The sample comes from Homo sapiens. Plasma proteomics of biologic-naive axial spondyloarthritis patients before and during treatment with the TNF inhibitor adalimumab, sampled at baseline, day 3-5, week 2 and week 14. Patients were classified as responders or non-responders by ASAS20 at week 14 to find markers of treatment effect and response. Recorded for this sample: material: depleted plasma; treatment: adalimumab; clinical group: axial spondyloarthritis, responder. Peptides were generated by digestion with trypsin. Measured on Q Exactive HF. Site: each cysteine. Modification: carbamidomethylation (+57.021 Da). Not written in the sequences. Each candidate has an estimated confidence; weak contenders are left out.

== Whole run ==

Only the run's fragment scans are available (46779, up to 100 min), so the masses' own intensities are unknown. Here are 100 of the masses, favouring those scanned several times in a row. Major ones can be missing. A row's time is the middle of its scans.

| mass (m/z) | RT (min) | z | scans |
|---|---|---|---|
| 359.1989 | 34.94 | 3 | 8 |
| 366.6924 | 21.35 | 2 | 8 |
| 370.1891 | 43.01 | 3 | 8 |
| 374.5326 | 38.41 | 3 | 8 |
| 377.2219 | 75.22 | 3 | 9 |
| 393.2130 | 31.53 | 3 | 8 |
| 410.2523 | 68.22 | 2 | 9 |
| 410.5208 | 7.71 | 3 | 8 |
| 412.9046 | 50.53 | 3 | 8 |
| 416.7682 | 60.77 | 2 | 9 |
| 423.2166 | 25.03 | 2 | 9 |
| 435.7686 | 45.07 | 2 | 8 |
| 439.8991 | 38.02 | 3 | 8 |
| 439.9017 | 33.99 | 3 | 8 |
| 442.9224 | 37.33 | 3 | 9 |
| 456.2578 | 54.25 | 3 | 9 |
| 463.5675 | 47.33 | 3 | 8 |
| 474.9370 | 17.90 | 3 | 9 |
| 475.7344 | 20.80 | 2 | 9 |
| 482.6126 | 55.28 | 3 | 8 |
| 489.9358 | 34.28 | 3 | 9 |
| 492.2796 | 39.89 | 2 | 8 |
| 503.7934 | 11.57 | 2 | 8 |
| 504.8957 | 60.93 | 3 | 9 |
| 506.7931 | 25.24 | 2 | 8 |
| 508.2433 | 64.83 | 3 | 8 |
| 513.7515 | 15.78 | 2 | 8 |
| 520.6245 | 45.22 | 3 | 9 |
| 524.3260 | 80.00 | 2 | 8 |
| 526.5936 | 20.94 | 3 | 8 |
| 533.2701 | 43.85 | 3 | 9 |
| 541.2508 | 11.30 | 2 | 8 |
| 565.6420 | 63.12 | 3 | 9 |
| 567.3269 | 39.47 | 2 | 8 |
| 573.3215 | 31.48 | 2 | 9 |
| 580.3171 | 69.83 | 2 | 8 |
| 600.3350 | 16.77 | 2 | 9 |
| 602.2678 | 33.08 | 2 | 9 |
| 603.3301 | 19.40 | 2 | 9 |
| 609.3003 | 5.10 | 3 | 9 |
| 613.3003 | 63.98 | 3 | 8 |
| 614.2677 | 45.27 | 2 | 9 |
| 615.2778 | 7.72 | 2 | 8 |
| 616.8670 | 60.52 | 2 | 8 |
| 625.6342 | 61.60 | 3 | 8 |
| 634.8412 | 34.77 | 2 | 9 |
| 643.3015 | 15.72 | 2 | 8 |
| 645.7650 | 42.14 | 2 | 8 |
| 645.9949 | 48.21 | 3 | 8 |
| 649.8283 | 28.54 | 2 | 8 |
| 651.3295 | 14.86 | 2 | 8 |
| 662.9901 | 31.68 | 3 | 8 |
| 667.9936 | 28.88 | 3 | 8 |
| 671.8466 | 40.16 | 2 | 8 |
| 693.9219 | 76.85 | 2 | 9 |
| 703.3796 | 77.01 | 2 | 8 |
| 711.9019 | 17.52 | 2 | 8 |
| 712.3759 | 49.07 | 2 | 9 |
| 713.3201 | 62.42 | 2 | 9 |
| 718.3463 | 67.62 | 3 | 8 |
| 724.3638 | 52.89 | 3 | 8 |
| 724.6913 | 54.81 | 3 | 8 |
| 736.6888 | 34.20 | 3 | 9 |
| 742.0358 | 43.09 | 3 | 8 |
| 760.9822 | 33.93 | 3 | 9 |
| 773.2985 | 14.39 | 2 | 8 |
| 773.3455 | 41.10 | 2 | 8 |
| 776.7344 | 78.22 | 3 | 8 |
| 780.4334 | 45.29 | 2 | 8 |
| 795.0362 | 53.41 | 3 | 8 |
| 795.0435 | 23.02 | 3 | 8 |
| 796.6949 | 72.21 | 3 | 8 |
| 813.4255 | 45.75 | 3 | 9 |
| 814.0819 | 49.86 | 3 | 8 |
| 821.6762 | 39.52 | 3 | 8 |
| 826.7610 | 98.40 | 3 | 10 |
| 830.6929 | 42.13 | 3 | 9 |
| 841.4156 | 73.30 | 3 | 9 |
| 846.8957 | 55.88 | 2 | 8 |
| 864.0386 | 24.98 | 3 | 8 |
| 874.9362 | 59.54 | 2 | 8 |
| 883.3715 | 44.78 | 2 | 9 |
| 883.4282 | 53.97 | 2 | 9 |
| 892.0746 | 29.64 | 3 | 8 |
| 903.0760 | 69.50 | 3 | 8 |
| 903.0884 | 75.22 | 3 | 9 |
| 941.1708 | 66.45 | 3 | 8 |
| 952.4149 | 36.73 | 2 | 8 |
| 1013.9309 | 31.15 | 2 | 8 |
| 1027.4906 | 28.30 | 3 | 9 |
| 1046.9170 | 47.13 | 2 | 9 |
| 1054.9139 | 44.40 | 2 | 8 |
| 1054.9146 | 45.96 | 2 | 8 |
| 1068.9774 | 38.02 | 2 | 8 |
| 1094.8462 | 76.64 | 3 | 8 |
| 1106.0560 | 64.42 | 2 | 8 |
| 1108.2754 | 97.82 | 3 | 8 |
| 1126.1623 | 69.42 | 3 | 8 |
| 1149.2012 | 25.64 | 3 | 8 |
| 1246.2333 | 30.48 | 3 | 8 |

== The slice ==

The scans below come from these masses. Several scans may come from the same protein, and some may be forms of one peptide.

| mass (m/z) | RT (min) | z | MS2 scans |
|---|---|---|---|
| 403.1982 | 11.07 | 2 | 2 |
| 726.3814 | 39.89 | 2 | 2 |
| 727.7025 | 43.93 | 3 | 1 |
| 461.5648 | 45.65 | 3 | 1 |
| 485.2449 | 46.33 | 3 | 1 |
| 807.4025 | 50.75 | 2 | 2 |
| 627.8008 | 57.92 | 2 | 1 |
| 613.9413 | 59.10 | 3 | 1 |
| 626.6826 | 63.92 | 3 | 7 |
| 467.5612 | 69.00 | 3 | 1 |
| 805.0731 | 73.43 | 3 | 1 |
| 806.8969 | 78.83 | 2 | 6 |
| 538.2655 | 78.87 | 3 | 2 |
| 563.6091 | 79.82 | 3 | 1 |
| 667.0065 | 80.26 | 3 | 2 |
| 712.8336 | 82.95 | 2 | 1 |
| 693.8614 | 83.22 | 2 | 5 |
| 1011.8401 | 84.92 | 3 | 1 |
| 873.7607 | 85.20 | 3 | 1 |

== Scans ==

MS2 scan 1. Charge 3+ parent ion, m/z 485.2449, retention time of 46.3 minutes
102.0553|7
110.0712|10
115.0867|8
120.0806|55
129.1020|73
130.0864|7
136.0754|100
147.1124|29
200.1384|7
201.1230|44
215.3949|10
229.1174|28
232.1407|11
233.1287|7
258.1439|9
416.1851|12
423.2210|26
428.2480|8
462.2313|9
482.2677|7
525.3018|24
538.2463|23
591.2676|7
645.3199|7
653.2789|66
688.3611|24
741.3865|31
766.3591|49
Labelled peaks:
| m/z | ion |
|---|---|
| 136.0754 | Y immonium |
| 129.1020 | y(1)-H2O |
| 653.2789 | y(5) |
| 120.0806 | F immonium |
| 766.3591 | y(6) |
| 201.1230 | internal VQ(+0.98)-CO |
| 147.1124 | y(1) |
| 229.1174 | internal VQ(+0.98) |
| 423.2210 | y(3) |
| 688.3611 | b(6) |
| 525.3018 | b(5) |
| 538.2463 | y(4) |
| 258.1439 | y(2)-H2O |
| 428.2480 | b(4) |
| 130.0864 | y(1)-NH3 |
| 200.1384 | b(2) |
Suggested sequence: AKVQ(+0.98)PYLDDFQ(+0.98)K
Est. probability: 90%
Source protein: Apolipoprotein A-I (APOA1, P02647)

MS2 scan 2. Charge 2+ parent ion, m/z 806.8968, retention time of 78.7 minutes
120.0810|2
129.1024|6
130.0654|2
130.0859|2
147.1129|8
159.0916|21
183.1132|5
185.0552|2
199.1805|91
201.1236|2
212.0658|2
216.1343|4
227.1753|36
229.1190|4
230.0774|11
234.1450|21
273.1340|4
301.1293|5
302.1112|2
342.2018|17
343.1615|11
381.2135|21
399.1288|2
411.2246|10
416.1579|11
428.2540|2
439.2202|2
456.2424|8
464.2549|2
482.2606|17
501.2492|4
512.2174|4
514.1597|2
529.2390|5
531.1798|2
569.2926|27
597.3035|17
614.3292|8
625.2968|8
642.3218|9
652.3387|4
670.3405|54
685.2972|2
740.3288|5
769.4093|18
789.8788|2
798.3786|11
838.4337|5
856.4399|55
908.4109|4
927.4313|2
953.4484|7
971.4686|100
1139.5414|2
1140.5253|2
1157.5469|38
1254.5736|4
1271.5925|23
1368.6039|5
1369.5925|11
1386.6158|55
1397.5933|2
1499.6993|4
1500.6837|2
Labelled peaks:
| m/z | ion |
|---|---|
| 971.4686 | y(9) |
| 199.1805 | a(2) |
| 856.4399 | y(8) |
| 1386.6158 | y(12) |
| 670.3405 | y(6) |
| 1157.5469 | y(10) |
| 227.1753 | b(2) |
| 569.2926 | y(5) |
| 1271.5925 | y(11) |
| 234.1450 | y(2) |
| 159.0916 | W immonium |
| 381.2135 | y(3) |
| 769.4093 | y(7) |
| 342.2018 | b(3) |
| 482.2606 | y(4) |
| 343.1615 | internal LDN |
| 1369.5925 | y(12)-NH3 |
| 230.0774 | internal DN |
| 798.3786 | parent-NH3 2+ |
| 416.1579 | internal DNW |
| 642.3218 | b(5) |
| 456.2424 | b(4) |
| 625.2968 | b(5)-NH3 |
| 614.3292 | a(5) |
| 147.1129 | y(1) |
| 953.4484 | y(9)-H2O |
| 129.1024 | y(1)-H2O |
| 740.3288 | b(6)-NH3 |
| 529.2390 | internal LDNW |
| 183.1132 | internal VT-H2O |
| 301.1293 | internal NW |
| 1368.6039 | y(12)-H2O |
| 838.4337 | y(8)-H2O |
| 216.1343 | y(2)-H2O |
| 229.1190 | internal LD |
| 1499.6993 | y(13) |
| 1254.5736 | y(11)-NH3 |
| 273.1340 | internal NW-CO |
| 531.1798 | internal DNWD |
| 685.2972 | y(12)-NH3 2+ |
| 201.1236 | internal VT |
| 1139.5414 | y(10)-H2O |
| 120.0810 | F immonium |
| 130.0859 | y(1)-NH3 |
| 439.2202 | b(4)-NH3 |
| 464.2549 | y(4)-H2O |
| 1140.5253 | y(10)-NH3 |
| 302.1112 | internal WD |
Suggested sequence: LLDNWDSVTSTFSK
Est. probability: 99%
Source protein: Apolipoprotein A-I (APOA1, P02647)

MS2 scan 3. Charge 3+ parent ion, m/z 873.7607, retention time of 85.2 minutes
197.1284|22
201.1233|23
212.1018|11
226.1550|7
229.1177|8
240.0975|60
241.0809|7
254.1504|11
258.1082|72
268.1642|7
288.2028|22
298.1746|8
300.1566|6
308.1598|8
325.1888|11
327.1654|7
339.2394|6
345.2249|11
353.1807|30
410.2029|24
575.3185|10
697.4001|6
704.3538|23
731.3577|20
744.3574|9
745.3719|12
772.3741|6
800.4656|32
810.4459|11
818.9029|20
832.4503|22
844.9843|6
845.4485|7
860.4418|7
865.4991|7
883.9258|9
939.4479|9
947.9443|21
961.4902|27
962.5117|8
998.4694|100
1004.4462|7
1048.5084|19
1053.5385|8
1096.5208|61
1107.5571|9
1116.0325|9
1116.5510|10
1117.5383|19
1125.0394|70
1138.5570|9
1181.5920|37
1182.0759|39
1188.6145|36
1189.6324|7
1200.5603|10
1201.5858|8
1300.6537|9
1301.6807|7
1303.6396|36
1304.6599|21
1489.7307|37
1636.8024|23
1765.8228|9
Labelled peaks:
| m/z | ion |
|---|---|
| 998.4694 | y(16) 2+ |
| 258.1082 | b(2) |
| 1125.0394 | y(19) 2+ |
| 1096.5208 | y(18) 2+ |
| 240.0975 | b(2)-H2O |
| 1181.5920 | y(20) 2+ |
| 1489.7307 | y(12) |
| 1188.6145 | y(10) |
| 1303.6396 | y(11) |
| 353.1807 | b(3)-H2O |
| 961.4902 | y(8) |
| 410.2029 | b(4)-H2O |
| 201.1233 | internal VT |
| 704.3538 | y(6) |
| 1636.8024 | y(13) |
| 832.4503 | y(7) |
| 288.2028 | y(2) |
| 197.1284 | internal PV |
| 947.9443 | y(15) 2+ |
| 818.9029 | y(13) 2+ |
| 745.3719 | y(12) 2+ |
| 345.2249 | y(3) |
| 254.1504 | internal GPV |
| 575.3185 | y(5) |
| 1116.0325 | y(19)-H2O 2+ |
| 939.4479 | y(15)-NH3 2+ |
| 1765.8228 | y(14) |
| 298.1746 | internal PVT |
| 241.0809 | b(2)-NH3 |
| 268.1642 | internal LGP |
| 300.1566 | internal EGL |
Suggested sequence: EQLGPVTQ(+0.98)EFWDNLEKETEGLR
Est. probability: 95%
Source protein: Apolipoprotein A-I (APOA1, P02647)

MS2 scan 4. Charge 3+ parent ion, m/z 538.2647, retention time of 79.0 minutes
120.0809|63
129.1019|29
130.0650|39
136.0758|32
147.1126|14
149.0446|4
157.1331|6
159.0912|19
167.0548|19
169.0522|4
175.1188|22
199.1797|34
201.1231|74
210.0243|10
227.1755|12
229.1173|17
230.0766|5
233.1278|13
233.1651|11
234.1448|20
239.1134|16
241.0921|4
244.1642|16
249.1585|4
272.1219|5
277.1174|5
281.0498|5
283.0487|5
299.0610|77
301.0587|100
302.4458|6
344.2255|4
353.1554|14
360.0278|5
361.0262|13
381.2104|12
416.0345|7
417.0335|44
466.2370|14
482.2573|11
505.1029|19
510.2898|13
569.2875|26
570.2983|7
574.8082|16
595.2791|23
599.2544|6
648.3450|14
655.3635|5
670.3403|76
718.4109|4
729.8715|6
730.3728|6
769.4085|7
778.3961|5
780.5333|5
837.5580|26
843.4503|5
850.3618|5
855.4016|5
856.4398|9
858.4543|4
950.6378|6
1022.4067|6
Same neutral mass as scan 2, at another charge and at about the same time. Recurring here: that scan's y(1), y(2), y(3), y(4), y(5), y(6), y(7) and y(8).
Labelled peaks:
| m/z | ion |
|---|---|
| 670.3403 | y(6) |
| 120.0809 | F immonium |
| 199.1797 | a(2) |
| 129.1019 | y(1)-H2O |
| 569.2875 | y(5) |
| 234.1448 | y(2) |
| 159.0912 | W immonium |
| 147.1126 | y(1) |
| 381.2104 | y(3) |
| 227.1755 | b(2) |
| 482.2573 | y(4) |
| 856.4398 | y(8) |
| 769.4085 | y(7) |
Suggested sequence: LLDNWDSVTSTFSK
Est. probability: 99%
Source protein: Apolipoprotein A-I (APOA1, P02647)

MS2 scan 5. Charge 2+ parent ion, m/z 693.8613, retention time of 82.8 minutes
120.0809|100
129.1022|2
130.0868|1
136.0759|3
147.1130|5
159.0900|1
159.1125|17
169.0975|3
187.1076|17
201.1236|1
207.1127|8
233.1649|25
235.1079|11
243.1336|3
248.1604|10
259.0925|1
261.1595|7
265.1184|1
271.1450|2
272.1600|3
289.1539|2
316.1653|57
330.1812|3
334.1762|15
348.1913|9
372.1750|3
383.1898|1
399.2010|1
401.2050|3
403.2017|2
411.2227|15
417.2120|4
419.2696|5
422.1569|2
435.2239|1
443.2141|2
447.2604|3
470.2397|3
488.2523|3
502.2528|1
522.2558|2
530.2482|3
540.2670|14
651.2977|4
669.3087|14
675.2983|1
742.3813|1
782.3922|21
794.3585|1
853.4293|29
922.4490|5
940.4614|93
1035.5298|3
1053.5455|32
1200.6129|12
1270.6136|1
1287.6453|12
Labelled peaks:
| m/z | ion |
|---|---|
| 120.0809 | F immonium |
| 940.4614 | y(8) |
| 316.1653 | b(3)-H2O |
| 1053.5455 | y(9) |
| 853.4293 | y(7) |
| 233.1649 | internal FL-CO |
| 782.3922 | y(6) |
| 187.1076 | b(2) |
| 159.1125 | a(2) |
| 411.2227 | y(3) |
| 334.1762 | b(3) |
| 669.3087 | y(5) |
| 540.2670 | y(4) |
| 1287.6453 | y(11) |
| 1200.6129 | y(10) |
| 235.1079 | internal SF |
| 248.1604 | y(2) |
| 348.1913 | internal SFL |
| 207.1127 | internal SF-CO |
| 261.1595 | internal FL |
| 147.1130 | y(1) |
| 922.4490 | y(8)-H2O |
| 651.2977 | y(5)-H2O |
| 136.0759 | Y immonium |
| 169.0975 | b(2)-H2O |
| 401.2050 | internal SALE |
| 272.1600 | internal LSA |
| 447.2604 | b(4) |
| 372.1750 | internal LEE |
| 243.1336 | internal LE |
| 330.1812 | internal SFL-H2O |
| 1035.5298 | y(9)-H2O |
| 522.2558 | y(4)-H2O |
| 422.1569 | internal EEY |
| 129.1022 | y(1)-H2O |
| 443.2141 | internal ALEE |
| 265.1184 | internal YT |
| 383.1898 | y(6)-NH3 2+ |
| 201.1236 | internal LS |
| 259.0925 | internal EE |
| 1270.6136 | y(11)-NH3 |
| 130.0868 | y(1)-NH3 |
| 435.2239 | internal SFLS |
Suggested sequence: VSFLSALEEYTK
Est. probability: 99%
Source protein: Apolipoprotein A-I (APOA1, P02647)

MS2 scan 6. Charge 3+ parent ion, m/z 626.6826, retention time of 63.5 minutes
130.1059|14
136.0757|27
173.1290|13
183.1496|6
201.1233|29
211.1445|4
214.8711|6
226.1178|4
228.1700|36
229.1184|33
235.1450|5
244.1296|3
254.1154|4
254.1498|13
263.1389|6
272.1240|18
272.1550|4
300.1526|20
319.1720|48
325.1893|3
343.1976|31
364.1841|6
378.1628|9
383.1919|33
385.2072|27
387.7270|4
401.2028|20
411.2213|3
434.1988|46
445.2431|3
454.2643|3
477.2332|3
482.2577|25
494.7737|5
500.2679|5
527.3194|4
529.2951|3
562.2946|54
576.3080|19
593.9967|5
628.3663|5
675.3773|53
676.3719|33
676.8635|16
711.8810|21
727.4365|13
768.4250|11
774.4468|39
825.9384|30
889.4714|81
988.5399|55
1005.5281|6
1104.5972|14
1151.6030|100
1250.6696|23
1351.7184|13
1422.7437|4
Labelled peaks:
| m/z | ion |
|---|---|
| 1151.6030 | y(10) |
| 889.4714 | y(8) |
| 988.5399 | y(9) |
| 562.2946 | y(5) |
| 675.3773 | y(6) |
| 319.1720 | y(3) |
| 434.1988 | y(4) |
| 774.4468 | y(7) |
| 228.1700 | b(2) |
| 229.1184 | internal DL |
| 676.3719 | y(12) 2+ |
| 343.1976 | b(3) |
| 825.9384 | y(15) 2+ |
| 201.1233 | internal TV |
| 136.0757 | Y immonium |
| 1250.6696 | y(11) |
| 711.8810 | y(13) 2+ |
| 300.1526 | internal DLA |
| 401.2028 | internal DLAT |
| 576.3080 | y(10) 2+ |
| 1104.5972 | b(10) |
| 1351.7184 | y(12) |
| 173.1290 | internal TV-CO |
| 727.4365 | b(7) |
| 768.4250 | y(14) 2+ |
| 378.1628 | internal YVD |
| 364.1841 | internal TVY |
| 263.1389 | internal VY |
| 494.7737 | y(9) 2+ |
| 628.3663 | b(6) |
| 235.1450 | internal VY-CO |
| 1422.7437 | y(13) |
| 527.3194 | b(5) |
| 211.1445 | b(2)-NH3 |
| 387.7270 | y(7) 2+ |
| 445.2431 | y(8) 2+ |
| 477.2332 | internal VYVD |
| 325.1893 | b(3)-H2O |
| 244.1296 | internal KD |
Suggested sequence: VKDLATVYVDVLKDSGR
Est. probability: 99%
Source protein: Apolipoprotein A-I (APOA1, P02647)

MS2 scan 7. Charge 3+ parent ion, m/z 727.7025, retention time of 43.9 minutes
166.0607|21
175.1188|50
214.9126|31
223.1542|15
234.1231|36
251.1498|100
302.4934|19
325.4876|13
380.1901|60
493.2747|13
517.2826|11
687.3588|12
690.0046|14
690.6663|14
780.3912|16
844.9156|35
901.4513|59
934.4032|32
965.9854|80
Labelled peaks:
| m/z | ion |
|---|---|
| 251.1498 | b(2) |
| 965.9854 | y(16) 2+ |
| 380.1901 | b(3) |
| 901.4513 | y(15) 2+ |
| 175.1188 | y(1) |
| 844.9156 | y(14) 2+ |
| 780.3912 | y(13) 2+ |
| 223.1542 | a(2) |
| 690.0046 | y(17) 3+ |
| 493.2747 | b(4) |
Suggested sequence: LHELQ(+0.98)EKLSPLGEEMRDR
Est. probability: 85%
Source protein: Apolipoprotein A-I (APOA1, P02647)

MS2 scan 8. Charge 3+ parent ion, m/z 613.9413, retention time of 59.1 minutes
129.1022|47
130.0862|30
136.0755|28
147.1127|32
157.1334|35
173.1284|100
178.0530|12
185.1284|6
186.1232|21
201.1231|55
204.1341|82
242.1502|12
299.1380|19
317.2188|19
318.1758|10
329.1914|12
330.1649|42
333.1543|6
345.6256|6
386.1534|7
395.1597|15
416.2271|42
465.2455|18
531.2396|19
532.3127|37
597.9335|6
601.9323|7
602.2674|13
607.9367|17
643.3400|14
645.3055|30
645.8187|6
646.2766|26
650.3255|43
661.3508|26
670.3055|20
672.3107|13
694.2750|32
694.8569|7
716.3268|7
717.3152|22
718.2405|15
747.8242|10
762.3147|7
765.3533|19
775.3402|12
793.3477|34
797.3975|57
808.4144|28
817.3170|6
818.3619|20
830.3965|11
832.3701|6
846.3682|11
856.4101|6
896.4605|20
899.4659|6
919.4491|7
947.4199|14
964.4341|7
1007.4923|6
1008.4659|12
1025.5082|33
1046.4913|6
Labelled peaks:
| m/z | ion |
|---|---|
| 204.1341 | y(2) |
| 129.1022 | y(1)-H2O |
| 532.3127 | y(6) |
| 793.3477 | b(7) |
| 694.2750 | b(6) |
| 147.1127 | y(1) |
| 130.0862 | y(1)-NH3 |
| 136.0755 | Y immonium |
| 186.1232 | y(2)-H2O |
| 317.2188 | y(3) |
| 765.3533 | a(7) |
| 607.9367 | parent-H2O 3+ |
| 242.1502 | internal ALG |
| 775.3402 | b(7)-H2O |
| 762.3147 | b(14) 2+ |
| 832.3701 | y(8) |
Suggested sequence: DSGRDYVSQFEGSALGK plus an aluminium ion in place of three protons (+23.958 Da), site not determined
Est. probability: 40%
Source protein: Apolipoprotein A-I (APOA1, P02647), if the peptide is right

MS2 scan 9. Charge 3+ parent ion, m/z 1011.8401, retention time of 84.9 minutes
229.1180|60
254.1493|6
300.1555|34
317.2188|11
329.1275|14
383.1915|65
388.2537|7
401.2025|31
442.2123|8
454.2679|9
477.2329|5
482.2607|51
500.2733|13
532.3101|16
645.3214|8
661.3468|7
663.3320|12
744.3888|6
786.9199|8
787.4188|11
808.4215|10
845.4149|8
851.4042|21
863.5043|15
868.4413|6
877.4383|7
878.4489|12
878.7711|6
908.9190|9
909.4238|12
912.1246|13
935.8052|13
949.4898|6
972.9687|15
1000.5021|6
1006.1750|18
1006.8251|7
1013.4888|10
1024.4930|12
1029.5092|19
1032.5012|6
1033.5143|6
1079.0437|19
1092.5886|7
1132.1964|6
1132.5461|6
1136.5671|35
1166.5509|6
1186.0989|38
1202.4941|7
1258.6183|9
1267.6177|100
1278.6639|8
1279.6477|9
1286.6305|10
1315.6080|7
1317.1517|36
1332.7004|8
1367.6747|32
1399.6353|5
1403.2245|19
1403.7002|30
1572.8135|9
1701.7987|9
Labelled peaks:
| m/z | ion |
|---|---|
| 1267.6177 | y(23) 2+ |
| 383.1915 | b(4)-H2O |
| 229.1180 | b(2) |
| 482.2607 | b(5)-H2O |
| 1186.0989 | y(22) 2+ |
| 1317.1517 | y(24) 2+ |
| 1136.5671 | y(21) 2+ |
| 300.1555 | b(3) |
| 1367.6747 | y(25) 2+ |
| 401.2025 | b(4) |
| 851.4042 | y(16) 2+ |
| 1029.5092 | y(19) 2+ |
| 1403.2245 | y(26) 2+ |
| 1079.0437 | y(20) 2+ |
| 1006.1750 | parent-NH3 3+ |
| 532.3101 | y(6) |
| 972.9687 | y(18) 2+ |
| 935.8052 | y(26) 3+ |
| 912.1246 | y(25) 3+ |
| 500.2733 | b(5) |
| 909.4238 | y(17) 2+ iso1 |
| 1024.4930 | y(10) |
| 663.3320 | b(6) |
| 317.2188 | y(3) |
| 808.4215 | y(8) |
| 1286.6305 | y(12) |
| 1701.7987 | y(16) |
| 908.9190 | y(17) 2+ |
| 1258.6183 | y(23)-H2O 2+ |
| 645.3214 | b(6)-H2O |
| 1332.7004 | b(12) |
| 661.3468 | y(7) |
| 877.4383 | b(8) |
| 388.2537 | y(4) |
| 744.3888 | b(7)-H2O |
| 477.2329 | internal VYVD |
Suggested sequence: DLATVYVDVLKDSGRDYVSQ(+0.98)FEGSALGK
Est. probability: 98%
Source protein: Apolipoprotein A-I (APOA1, P02647)

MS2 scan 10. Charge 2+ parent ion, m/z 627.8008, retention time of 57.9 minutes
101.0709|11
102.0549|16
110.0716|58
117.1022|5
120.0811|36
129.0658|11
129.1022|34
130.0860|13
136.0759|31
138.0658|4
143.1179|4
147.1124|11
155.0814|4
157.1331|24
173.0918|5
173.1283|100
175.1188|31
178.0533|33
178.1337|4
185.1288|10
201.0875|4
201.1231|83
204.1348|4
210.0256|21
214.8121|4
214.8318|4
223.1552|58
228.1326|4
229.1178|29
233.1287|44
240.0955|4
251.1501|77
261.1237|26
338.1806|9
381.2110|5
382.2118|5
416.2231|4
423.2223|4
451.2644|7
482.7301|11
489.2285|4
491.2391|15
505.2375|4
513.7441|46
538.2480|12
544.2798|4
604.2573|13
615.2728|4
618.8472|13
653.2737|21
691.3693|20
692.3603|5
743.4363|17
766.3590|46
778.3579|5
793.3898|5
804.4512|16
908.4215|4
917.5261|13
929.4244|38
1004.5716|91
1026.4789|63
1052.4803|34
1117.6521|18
Against scan 1, the neutral mass is about 199.13 Da lighter. Shared peaks include scan 1's y(1), y(3), y(4), y(5) and y(6). Shifted by that mass: that scan's b(4) to 229.1178 (b(2) here), b(6) to 489.2285 (b(4) here).
Labelled peaks:
| m/z | ion |
|---|---|
| 201.1231 | a(2) |
| 1026.4789 | y(8) |
| 766.3590 | y(6) |
| 513.7441 | y(8) 2+ |
| 929.4244 | y(7) |
| 120.0811 | F immonium |
| 129.1022 | y(1)-H2O |
| 136.0759 | Y immonium |
| 229.1178 | b(2) |
| 653.2737 | y(5) |
| 130.0860 | y(1)-NH3 |
| 604.2573 | internal PYLDD |
| 538.2480 | y(4) |
| 147.1124 | y(1) |
| 423.2223 | y(3) |
| 489.2285 | b(4) |
Suggested sequence: VQ(+0.98)PYLDDFQ(+0.98)K
Est. probability: 98%
Source protein: Apolipoprotein A-I (APOA1, P02647)

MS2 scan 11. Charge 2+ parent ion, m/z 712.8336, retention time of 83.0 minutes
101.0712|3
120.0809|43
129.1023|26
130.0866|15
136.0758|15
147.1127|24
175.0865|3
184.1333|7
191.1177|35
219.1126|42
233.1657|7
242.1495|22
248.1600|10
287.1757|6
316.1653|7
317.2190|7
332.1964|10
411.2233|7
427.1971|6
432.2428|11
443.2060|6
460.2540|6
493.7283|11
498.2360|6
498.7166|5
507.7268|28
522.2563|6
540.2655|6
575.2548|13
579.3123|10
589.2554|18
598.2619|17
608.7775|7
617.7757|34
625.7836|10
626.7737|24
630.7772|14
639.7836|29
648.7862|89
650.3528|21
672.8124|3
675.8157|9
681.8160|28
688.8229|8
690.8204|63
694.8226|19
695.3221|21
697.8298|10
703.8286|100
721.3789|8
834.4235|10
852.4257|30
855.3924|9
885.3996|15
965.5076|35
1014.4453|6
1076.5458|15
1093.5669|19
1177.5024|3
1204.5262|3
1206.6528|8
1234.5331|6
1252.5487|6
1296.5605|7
Labelled peaks:
| m/z | ion |
|---|---|
| 703.8286 | parent-H2O 2+ |
| 120.0809 | F immonium |
| 129.1023 | y(1)-H2O |
| 147.1127 | y(1) |
| 136.0758 | Y immonium |
| 885.3996 | b(8) |
| 130.0866 | y(1)-NH3 |
| 248.1600 | y(2) |
| 411.2233 | y(3) |
| 316.1653 | b(3)-H2O |
| 522.2563 | y(4)-H2O |
| 1014.4453 | b(9) |
| 540.2655 | y(4) |
| 1177.5024 | b(10) |
Suggested sequence: VSFLSALEEYTK, carrying a calcium ion in place of two protons (+37.947 Da) at an undetermined site
Est. probability: 40%
Source protein: Apolipoprotein A-I (APOA1, P02647), if the peptide is right

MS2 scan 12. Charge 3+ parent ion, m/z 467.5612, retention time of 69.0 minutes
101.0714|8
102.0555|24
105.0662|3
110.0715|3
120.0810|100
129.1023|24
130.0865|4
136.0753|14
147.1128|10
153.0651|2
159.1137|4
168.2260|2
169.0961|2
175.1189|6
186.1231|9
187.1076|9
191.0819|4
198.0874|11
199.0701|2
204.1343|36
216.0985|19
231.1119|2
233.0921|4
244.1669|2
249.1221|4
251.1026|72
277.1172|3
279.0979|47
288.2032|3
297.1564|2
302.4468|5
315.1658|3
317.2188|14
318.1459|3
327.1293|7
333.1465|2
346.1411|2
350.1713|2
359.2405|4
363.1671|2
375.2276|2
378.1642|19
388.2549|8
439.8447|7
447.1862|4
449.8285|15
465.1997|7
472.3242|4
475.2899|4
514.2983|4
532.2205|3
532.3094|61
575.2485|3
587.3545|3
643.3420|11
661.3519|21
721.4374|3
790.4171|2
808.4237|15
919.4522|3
Relative to scan 9, this peptide measures about 1632.84 Da lighter. Shared peaks include scan 9's y(3), y(4), y(6), y(7) and y(8).
Labelled peaks:
| m/z | ion |
|---|---|
| 120.0810 | F immonium |
| 251.1026 | a(2) |
| 532.3094 | y(6) |
| 279.0979 | b(2) |
| 204.1343 | y(2) |
| 129.1023 | y(1)-H2O |
| 102.0555 | E immonium |
| 661.3519 | y(7) |
| 378.1642 | b(3) |
| 216.0985 | internal SQ |
| 808.4237 | y(8) |
| 317.2188 | y(3) |
| 136.0753 | Y immonium |
| 643.3420 | y(7)-H2O |
| 198.0874 | internal SQ-H2O |
| 147.1128 | y(1) |
| 186.1231 | y(2)-H2O |
| 187.1076 | y(2)-NH3 |
| 101.0714 | Q immonium |
| 388.2549 | y(4) |
| 465.1997 | b(4) |
| 447.1862 | b(4)-H2O |
| 249.1221 | internal FE-CO |
| 130.0865 | y(1)-NH3 |
| 514.2983 | y(6)-H2O |
| 159.1137 | y(3) 2+ |
| 475.2899 | y(5) |
| 277.1172 | internal FE |
| 919.4522 | y(9)-NH3 |
| 315.1658 | internal VSQ |
| 575.2485 | b(5)-H2O |
| 297.1564 | internal VSQ-H2O |
| 363.1671 | internal SQF |
| 790.4171 | y(8)-H2O |
| 350.1713 | a(3) |
Suggested sequence: DYVSQFEGSALGK
Est. probability: 99%
Source protein: Apolipoprotein A-I (APOA1, P02647)

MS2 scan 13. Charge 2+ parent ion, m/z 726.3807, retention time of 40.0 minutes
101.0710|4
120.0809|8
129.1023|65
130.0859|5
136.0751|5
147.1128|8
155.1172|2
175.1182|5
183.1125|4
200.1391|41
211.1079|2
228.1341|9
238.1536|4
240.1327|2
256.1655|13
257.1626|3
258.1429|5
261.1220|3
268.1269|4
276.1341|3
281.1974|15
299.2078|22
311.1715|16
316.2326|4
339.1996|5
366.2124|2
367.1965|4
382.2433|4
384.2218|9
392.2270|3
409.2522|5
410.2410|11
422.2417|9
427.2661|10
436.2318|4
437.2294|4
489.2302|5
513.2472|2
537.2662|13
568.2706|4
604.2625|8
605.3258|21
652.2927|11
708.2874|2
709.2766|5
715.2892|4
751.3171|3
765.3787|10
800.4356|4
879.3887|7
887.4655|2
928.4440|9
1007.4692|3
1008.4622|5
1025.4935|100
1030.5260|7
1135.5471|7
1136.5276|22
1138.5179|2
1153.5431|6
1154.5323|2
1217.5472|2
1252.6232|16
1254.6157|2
Labelled peaks:
| m/z | ion |
|---|---|
| 1025.4935 | y(8) |
| 129.1023 | y(1)-H2O |
| 200.1391 | b(2) |
| 1136.5276 | y(9)-NH3 |
| 299.2078 | b(3) |
| 1252.6232 | y(10) |
| 281.1974 | b(3)-H2O |
| 537.2662 | y(4) |
| 652.2927 | y(5) |
| 410.2410 | b(4)-NH3 |
| 765.3787 | y(6) |
| 427.2661 | b(4) |
| 422.2417 | y(3) |
| 228.1341 | internal VQ |
| 928.4440 | y(7) |
| 604.2625 | internal PYLDD |
| 147.1128 | y(1) |
| 120.0809 | F immonium |
| 1135.5471 | y(9)-H2O |
| 1030.5260 | b(9) |
| 1153.5431 | y(9) |
| 136.0751 | Y immonium |
| 130.0859 | y(1)-NH3 |
| 409.2522 | b(4)-H2O |
| 258.1429 | y(2)-NH3 |
| 1008.4622 | y(8)-NH3 |
| 568.2706 | y(9)-H2O 2+ |
| 183.1125 | b(2)-NH3 |
| 101.0710 | Q immonium |
| 392.2270 | b(7)-NH3 2+ |
| 257.1626 | y(2)-H2O |
| 276.1341 | internal FQ |
| 261.1220 | internal PY |
| 513.2472 | y(8) 2+ |
Suggested sequence: AKVQPYLDDFQK
Est. probability: 99%
Source protein: Apolipoprotein A-I (APOA1, P02647)

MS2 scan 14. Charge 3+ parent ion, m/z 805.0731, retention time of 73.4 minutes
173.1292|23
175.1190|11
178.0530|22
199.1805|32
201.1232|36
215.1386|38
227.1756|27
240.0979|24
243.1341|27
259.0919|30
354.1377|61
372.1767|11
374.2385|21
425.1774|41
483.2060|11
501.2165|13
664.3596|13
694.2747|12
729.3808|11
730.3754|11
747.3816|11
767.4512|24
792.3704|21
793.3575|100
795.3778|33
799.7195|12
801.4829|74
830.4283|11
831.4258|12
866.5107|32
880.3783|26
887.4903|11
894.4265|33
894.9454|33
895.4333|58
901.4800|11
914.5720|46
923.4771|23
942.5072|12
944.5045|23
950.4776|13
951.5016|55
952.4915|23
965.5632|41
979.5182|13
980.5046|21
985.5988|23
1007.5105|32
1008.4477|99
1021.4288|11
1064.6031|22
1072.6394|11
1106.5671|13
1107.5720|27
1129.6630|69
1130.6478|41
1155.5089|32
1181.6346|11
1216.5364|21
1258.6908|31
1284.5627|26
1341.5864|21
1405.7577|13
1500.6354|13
Labelled peaks:
| m/z | ion |
|---|---|
| 793.3575 | b(7) |
| 1008.4477 | b(9) |
| 801.4829 | y(7) |
| 1129.6630 | y(11) |
| 914.5720 | y(8) |
| 1155.5089 | b(10) |
| 1258.6908 | y(12) |
| 880.3783 | b(8) |
| 1284.5627 | b(11) |
| 985.5988 | y(9) |
| 374.2385 | y(3) |
| 1341.5864 | b(12) |
| 1405.7577 | y(13) |
| 694.2747 | b(6) |
| 1072.6394 | y(10) |
Suggested sequence: DSGRDYVSQFEGSALGKQ(+0.98)LNLK
Est. probability: 85%
Source protein: Apolipoprotein A-I (APOA1, P02647)

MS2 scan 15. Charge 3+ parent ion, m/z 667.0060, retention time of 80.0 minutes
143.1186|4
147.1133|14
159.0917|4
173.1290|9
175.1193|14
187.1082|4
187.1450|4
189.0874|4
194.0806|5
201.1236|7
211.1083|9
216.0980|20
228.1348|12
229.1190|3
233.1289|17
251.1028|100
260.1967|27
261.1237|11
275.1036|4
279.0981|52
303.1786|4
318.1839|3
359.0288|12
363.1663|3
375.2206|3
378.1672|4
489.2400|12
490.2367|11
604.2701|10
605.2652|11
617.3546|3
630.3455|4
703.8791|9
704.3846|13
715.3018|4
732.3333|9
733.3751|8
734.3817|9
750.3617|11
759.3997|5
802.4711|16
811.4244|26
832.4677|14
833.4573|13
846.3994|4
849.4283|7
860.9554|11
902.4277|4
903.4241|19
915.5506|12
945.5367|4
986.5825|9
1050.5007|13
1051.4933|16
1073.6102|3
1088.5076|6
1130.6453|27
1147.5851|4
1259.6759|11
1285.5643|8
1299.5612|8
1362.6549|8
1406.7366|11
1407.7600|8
Against scan 12, this peptide measures about 598.33 Da heavier. Shared peaks include that scan's b(2), b(3) and y(1). Shifted by that mass: scan 12's y(2) to 802.4711 (y(7) here), y(3) to 915.5506 (y(8) here), y(4) to 986.5825 (y(9) here), y(5) to 1073.6102 (y(10) here), y(6) to 1130.6453 (y(11) here).
Labelled peaks:
| m/z | ion |
|---|---|
| 251.1028 | a(2) |
| 279.0981 | b(2) |
| 260.1967 | y(2) |
| 1130.6453 | y(11) |
| 811.4244 | y(15) 2+ |
| 216.0980 | internal SQ |
| 802.4711 | y(7) |
| 147.1133 | y(1) |
| 704.3846 | y(13) 2+ iso1 |
| 915.5506 | y(8) |
| 1259.6759 | y(12) |
| 1406.7366 | y(13) |
| 860.9554 | y(16) 2+ |
| 703.8791 | y(13) 2+ |
| 986.5825 | y(9) |
| 201.1236 | internal LN(+0.98)-CO |
| 759.3997 | y(14)-NH3 2+ |
| 378.1672 | b(3) |
| 630.3455 | y(12) 2+ |
| 187.1082 | internal VS |
| 617.3546 | y(5) |
| 363.1663 | internal SQF |
| 375.2206 | y(3) |
| 229.1190 | internal LN(+0.98) |
| 1073.6102 | y(10) |
Suggested sequence: DYVSQFEGSALGKQ(+0.98)LN(+0.98)LK
Est. probability: 95%
Source protein: Apolipoprotein A-I (APOA1, P02647)

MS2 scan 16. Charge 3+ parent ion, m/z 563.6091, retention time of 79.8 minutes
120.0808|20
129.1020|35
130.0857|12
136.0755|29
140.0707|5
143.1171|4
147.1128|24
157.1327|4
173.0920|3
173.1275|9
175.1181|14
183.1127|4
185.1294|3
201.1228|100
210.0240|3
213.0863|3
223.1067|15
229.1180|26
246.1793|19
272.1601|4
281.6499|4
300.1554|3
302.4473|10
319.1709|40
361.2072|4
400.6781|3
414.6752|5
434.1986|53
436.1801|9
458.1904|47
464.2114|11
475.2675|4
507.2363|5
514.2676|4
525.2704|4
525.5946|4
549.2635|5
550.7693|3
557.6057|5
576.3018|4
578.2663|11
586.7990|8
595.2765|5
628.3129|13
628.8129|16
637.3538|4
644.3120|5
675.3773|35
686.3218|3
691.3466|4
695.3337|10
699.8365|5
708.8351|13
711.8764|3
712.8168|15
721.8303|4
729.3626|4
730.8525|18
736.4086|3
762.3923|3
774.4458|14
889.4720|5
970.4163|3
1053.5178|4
Relative to scan 6, this peptide measures about 189.22 Da lighter. The peaks in common include scan 6's y(3), y(4), y(6) and y(7).
Labelled peaks:
| m/z | ion |
|---|---|
| 201.1228 | a(2) |
| 434.1986 | y(4) |
| 319.1709 | y(3) |
| 675.3773 | y(6) |
| 136.0755 | Y immonium |
| 229.1180 | b(2) |
| 730.8525 | y(13) 2+ |
| 628.8129 | b(11) 2+ iso1 |
| 175.1181 | y(1) |
| 774.4458 | y(7) |
| 628.3129 | b(11) 2+ |
| 464.2114 | y(8) 2+ |
| 695.3337 | y(12) 2+ |
| 595.2765 | y(10) 2+ |
| 557.6057 | parent-H2O 3+ |
| 272.1601 | a(3) |
| 281.6499 | y(5) 2+ |
| 157.1327 | internal LA-CO |
| 185.1294 | internal LA |
| 173.0920 | internal AT |
| 300.1554 | b(3) |
| 762.3923 | b(7) |
Suggested sequence: DLATVYVDVLKDSGR + a calcium ion in place of two protons (+37.947 Da) (site open)
Est. probability: 90%
Source protein: Apolipoprotein A-I (APOA1, P02647)

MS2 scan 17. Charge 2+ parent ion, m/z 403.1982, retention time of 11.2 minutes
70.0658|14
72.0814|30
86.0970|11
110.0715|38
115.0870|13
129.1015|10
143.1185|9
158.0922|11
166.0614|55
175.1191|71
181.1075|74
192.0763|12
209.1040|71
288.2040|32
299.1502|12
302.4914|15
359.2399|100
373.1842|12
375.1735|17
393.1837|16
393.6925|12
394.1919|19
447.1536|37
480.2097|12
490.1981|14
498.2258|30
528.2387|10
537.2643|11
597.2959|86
Labelled peaks:
| m/z | ion |
|---|---|
| 359.2399 | y(3) |
| 597.2959 | y(5) |
| 181.1075 | a(2) |
| 175.1191 | y(1) |
| 209.1040 | b(2) |
| 110.0715 | H immonium |
| 447.1536 | b(4) |
| 288.2040 | y(2) |
| 72.0814 | V immonium |
| 498.2258 | y(4) |
| 394.1919 | parent-H2O 2+ |
| 480.2097 | y(4)-H2O |
| 299.1502 | y(5) 2+ |
| 86.0970 | L/I immonium |
| 158.0922 | y(1)-NH3 |
Suggested sequence: AHVDALR + an aluminium ion in place of three protons (+23.958 Da) (site open)
Est. probability: 90%
Source protein: Apolipoprotein A-I (APOA1, P02647)

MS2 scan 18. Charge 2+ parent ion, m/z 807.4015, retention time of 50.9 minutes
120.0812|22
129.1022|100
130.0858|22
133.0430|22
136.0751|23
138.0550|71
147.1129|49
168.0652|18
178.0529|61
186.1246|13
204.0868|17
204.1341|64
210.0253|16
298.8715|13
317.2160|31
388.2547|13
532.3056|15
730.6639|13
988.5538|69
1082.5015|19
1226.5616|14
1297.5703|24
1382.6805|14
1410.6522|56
Against scan 12, the neutral mass is about 213.13 Da heavier. The peaks in common include scan 12's y(1), y(2), y(3), y(4) and y(6).
Labelled peaks:
| m/z | ion |
|---|---|
| 129.1022 | y(1)-H2O |
| 204.1341 | y(2) |
| 1410.6522 | b(13) |
| 147.1129 | y(1) |
| 317.2160 | y(3) |
| 1297.5703 | b(12) |
| 136.0751 | Y immonium |
| 120.0812 | F immonium |
| 130.0858 | y(1)-NH3 |
| 1082.5015 | b(9) |
| 532.3056 | y(6) |
| 1382.6805 | y(13)-H2O |
| 1226.5616 | b(11) |
| 186.1246 | y(2)-H2O |
| 388.2547 | y(4) |
Suggested sequence: GRDYVSQFEGSALGK
Est. probability: 90%
Source protein: Apolipoprotein A-I (APOA1, P02647)

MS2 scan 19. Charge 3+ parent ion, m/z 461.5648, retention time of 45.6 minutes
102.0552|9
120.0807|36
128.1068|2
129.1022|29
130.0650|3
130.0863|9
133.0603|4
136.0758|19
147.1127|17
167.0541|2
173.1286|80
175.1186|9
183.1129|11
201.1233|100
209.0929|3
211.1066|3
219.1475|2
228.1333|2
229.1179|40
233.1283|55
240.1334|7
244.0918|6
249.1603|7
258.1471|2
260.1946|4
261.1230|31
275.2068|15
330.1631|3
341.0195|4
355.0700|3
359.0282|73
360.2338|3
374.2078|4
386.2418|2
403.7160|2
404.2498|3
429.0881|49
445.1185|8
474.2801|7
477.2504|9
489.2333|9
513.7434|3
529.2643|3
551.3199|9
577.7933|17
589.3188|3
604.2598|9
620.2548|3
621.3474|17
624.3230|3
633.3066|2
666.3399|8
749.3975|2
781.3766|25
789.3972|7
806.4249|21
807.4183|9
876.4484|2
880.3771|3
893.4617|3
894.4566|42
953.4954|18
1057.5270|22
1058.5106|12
Relative to scan 10, the neutral mass is about 128.09 Da heavier. Shared peaks include scan 10's b(2), b(4) and y(1). Moved by the same mass: that scan's y(3) to 551.3199 (y(4) here), y(4) to 666.3399 (y(5) here), y(5) to 781.3766 (y(6) here), y(6) to 894.4566 (y(7) here), y(7) to 1057.5270 (y(8) here).
Labelled peaks:
| m/z | ion |
|---|---|
| 201.1233 | a(2) |
| 233.1283 | internal PY-CO |
| 894.4566 | y(7) |
| 229.1179 | b(2) |
| 120.0807 | F immonium |
| 261.1230 | internal PY |
| 129.1022 | y(1)-H2O |
| 781.3766 | y(6) |
| 1057.5270 | y(8) |
| 136.0758 | Y immonium |
| 577.7933 | y(9) 2+ |
| 147.1127 | y(1) |
| 275.2068 | y(2) |
| 489.2333 | b(4) |
| 551.3199 | y(4) |
| 604.2598 | internal PYLDD |
| 130.0863 | y(1)-NH3 |
| 666.3399 | y(5) |
| 374.2078 | internal PYL |
| 211.1066 | b(2)-H2O |
| 529.2643 | y(8) 2+ |
| 404.2498 | y(3) |
| 876.4484 | y(7)-H2O |
| 258.1471 | internal Q(+0.98)K |
| 633.3066 | y(10)-H2O 2+ |
| 386.2418 | y(3)-H2O |
Suggested sequence: VQ(+0.98)PYLDDFQ(+0.98)KK
Est. probability: 98%
Source protein: Apolipoprotein A-I (APOA1, P02647)

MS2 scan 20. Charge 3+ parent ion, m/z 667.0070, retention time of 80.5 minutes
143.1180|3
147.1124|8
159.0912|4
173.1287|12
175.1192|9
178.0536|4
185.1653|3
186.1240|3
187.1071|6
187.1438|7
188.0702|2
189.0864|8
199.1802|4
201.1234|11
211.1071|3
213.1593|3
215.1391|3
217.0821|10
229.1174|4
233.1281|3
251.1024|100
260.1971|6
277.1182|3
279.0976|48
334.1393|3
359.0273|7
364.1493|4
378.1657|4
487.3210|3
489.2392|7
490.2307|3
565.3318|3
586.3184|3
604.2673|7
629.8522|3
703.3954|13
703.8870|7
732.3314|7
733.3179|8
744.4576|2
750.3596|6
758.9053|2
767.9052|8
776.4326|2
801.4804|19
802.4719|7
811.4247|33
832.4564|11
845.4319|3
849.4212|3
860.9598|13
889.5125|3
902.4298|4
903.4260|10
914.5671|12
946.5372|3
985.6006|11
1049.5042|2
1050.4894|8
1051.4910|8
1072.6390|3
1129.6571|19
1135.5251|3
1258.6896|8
The same precursor as scan 15. A modification may sit on another residue here, which would move the fragments between the two sites. Recurring here: that scan's b(2), b(3), y(1), y(2), y(15) 2+ and y(16) 2+.
Labelled peaks:
| m/z | ion |
|---|---|
| 251.1024 | a(2) |
| 279.0976 | b(2) |
| 811.4247 | y(15) 2+ |
| 1129.6571 | y(11) |
| 801.4804 | y(7) |
| 860.9598 | y(16) 2+ |
| 703.3954 | y(13) 2+ |
| 914.5671 | y(8) |
| 985.6006 | y(9) |
| 217.0821 | internal SQ(+0.98) |
| 767.9052 | y(14) 2+ |
| 189.0864 | internal SQ(+0.98)-CO |
| 1258.6896 | y(12) |
| 147.1124 | y(1) |
| 187.1071 | internal VS |
| 260.1971 | y(2) |
| 364.1493 | internal SQ(+0.98)F |
| 378.1657 | b(3) |
| 186.1240 | internal GK |
| 629.8522 | y(12) 2+ |
| 1072.6390 | y(10) |
| 277.1182 | internal Q(+0.98)F |
| 565.3318 | y(11) 2+ |
| 487.3210 | y(4) |
| 334.1393 | internal FEG |
| 744.4576 | y(6) |
| 758.9053 | y(14)-H2O 2+ |
Suggested sequence: DYVSQ(+0.98)FEGSALGKQ(+0.98)LNLK
Est. probability: 90%
Runners-up: DYVSQ(+0.98)FEGSALGKQLN(+0.98)LK [5%]
Same sequence; the site is what is uncertain.
Source protein: Apolipoprotein A-I (APOA1, P02647)

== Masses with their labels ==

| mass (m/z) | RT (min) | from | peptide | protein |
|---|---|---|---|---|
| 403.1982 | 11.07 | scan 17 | AHVDALR plus an aluminium ion in place of three protons (+23.958 Da), site not determined | APOA1 |
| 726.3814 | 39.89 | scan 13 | AKVQPYLDDFQK | APOA1 |
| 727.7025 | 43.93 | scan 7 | LHELQ(+0.98)EKLSPLGEEMRDR | APOA1 |
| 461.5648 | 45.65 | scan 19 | VQ(+0.98)PYLDDFQ(+0.98)KK | APOA1 |
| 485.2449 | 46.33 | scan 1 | AKVQ(+0.98)PYLDDFQ(+0.98)K | APOA1 |
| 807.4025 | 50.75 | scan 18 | GRDYVSQFEGSALGK | APOA1 |
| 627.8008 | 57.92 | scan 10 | VQ(+0.98)PYLDDFQ(+0.98)K | APOA1 |
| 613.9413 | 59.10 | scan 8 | DSGRDYVSQFEGSALGK, carrying an aluminium ion in place of three protons (+23.958 Da) at an undetermined site (only a guess) | APOA1, if the peptide is right |
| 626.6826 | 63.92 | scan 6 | VKDLATVYVDVLKDSGR | APOA1 |
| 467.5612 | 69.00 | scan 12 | DYVSQFEGSALGK | APOA1 |
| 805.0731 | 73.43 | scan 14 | DSGRDYVSQFEGSALGKQ(+0.98)LNLK | APOA1 |
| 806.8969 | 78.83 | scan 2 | LLDNWDSVTSTFSK | APOA1 |
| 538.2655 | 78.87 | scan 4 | LLDNWDSVTSTFSK | APOA1 |
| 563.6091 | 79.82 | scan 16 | DLATVYVDVLKDSGR + a calcium ion in place of two protons (+37.947 Da) (site open) | APOA1 |
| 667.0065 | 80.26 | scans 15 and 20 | DYVSQFEGSALGKQ(+0.98)LN(+0.98)LK | APOA1 |
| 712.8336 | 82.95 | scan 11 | VSFLSALEEYTK, carrying a calcium ion in place of two protons (+37.947 Da) at an undetermined site (only a guess) | APOA1, if the peptide is right |
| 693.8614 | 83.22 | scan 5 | VSFLSALEEYTK | APOA1 |
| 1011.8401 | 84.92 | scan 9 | DLATVYVDVLKDSGRDYVSQ(+0.98)FEGSALGK | APOA1 |
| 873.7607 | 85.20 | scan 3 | EQLGPVTQ(+0.98)EFWDNLEKETEGLR | APOA1 |

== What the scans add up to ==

- Scans 1, 2, 3, 4, 5, 6, 7, 9, 10, 12, 13, 14, 15, 16, 17, 18, 19 and 20: 15 peptides of Apolipoprotein A-I (APOA1, P02647). These scans cover residues 35-83, 86-107, 119-131, 158-175, 178-184 and 251-262 of its 267 residues. Scans 8 and 11 may belong here too.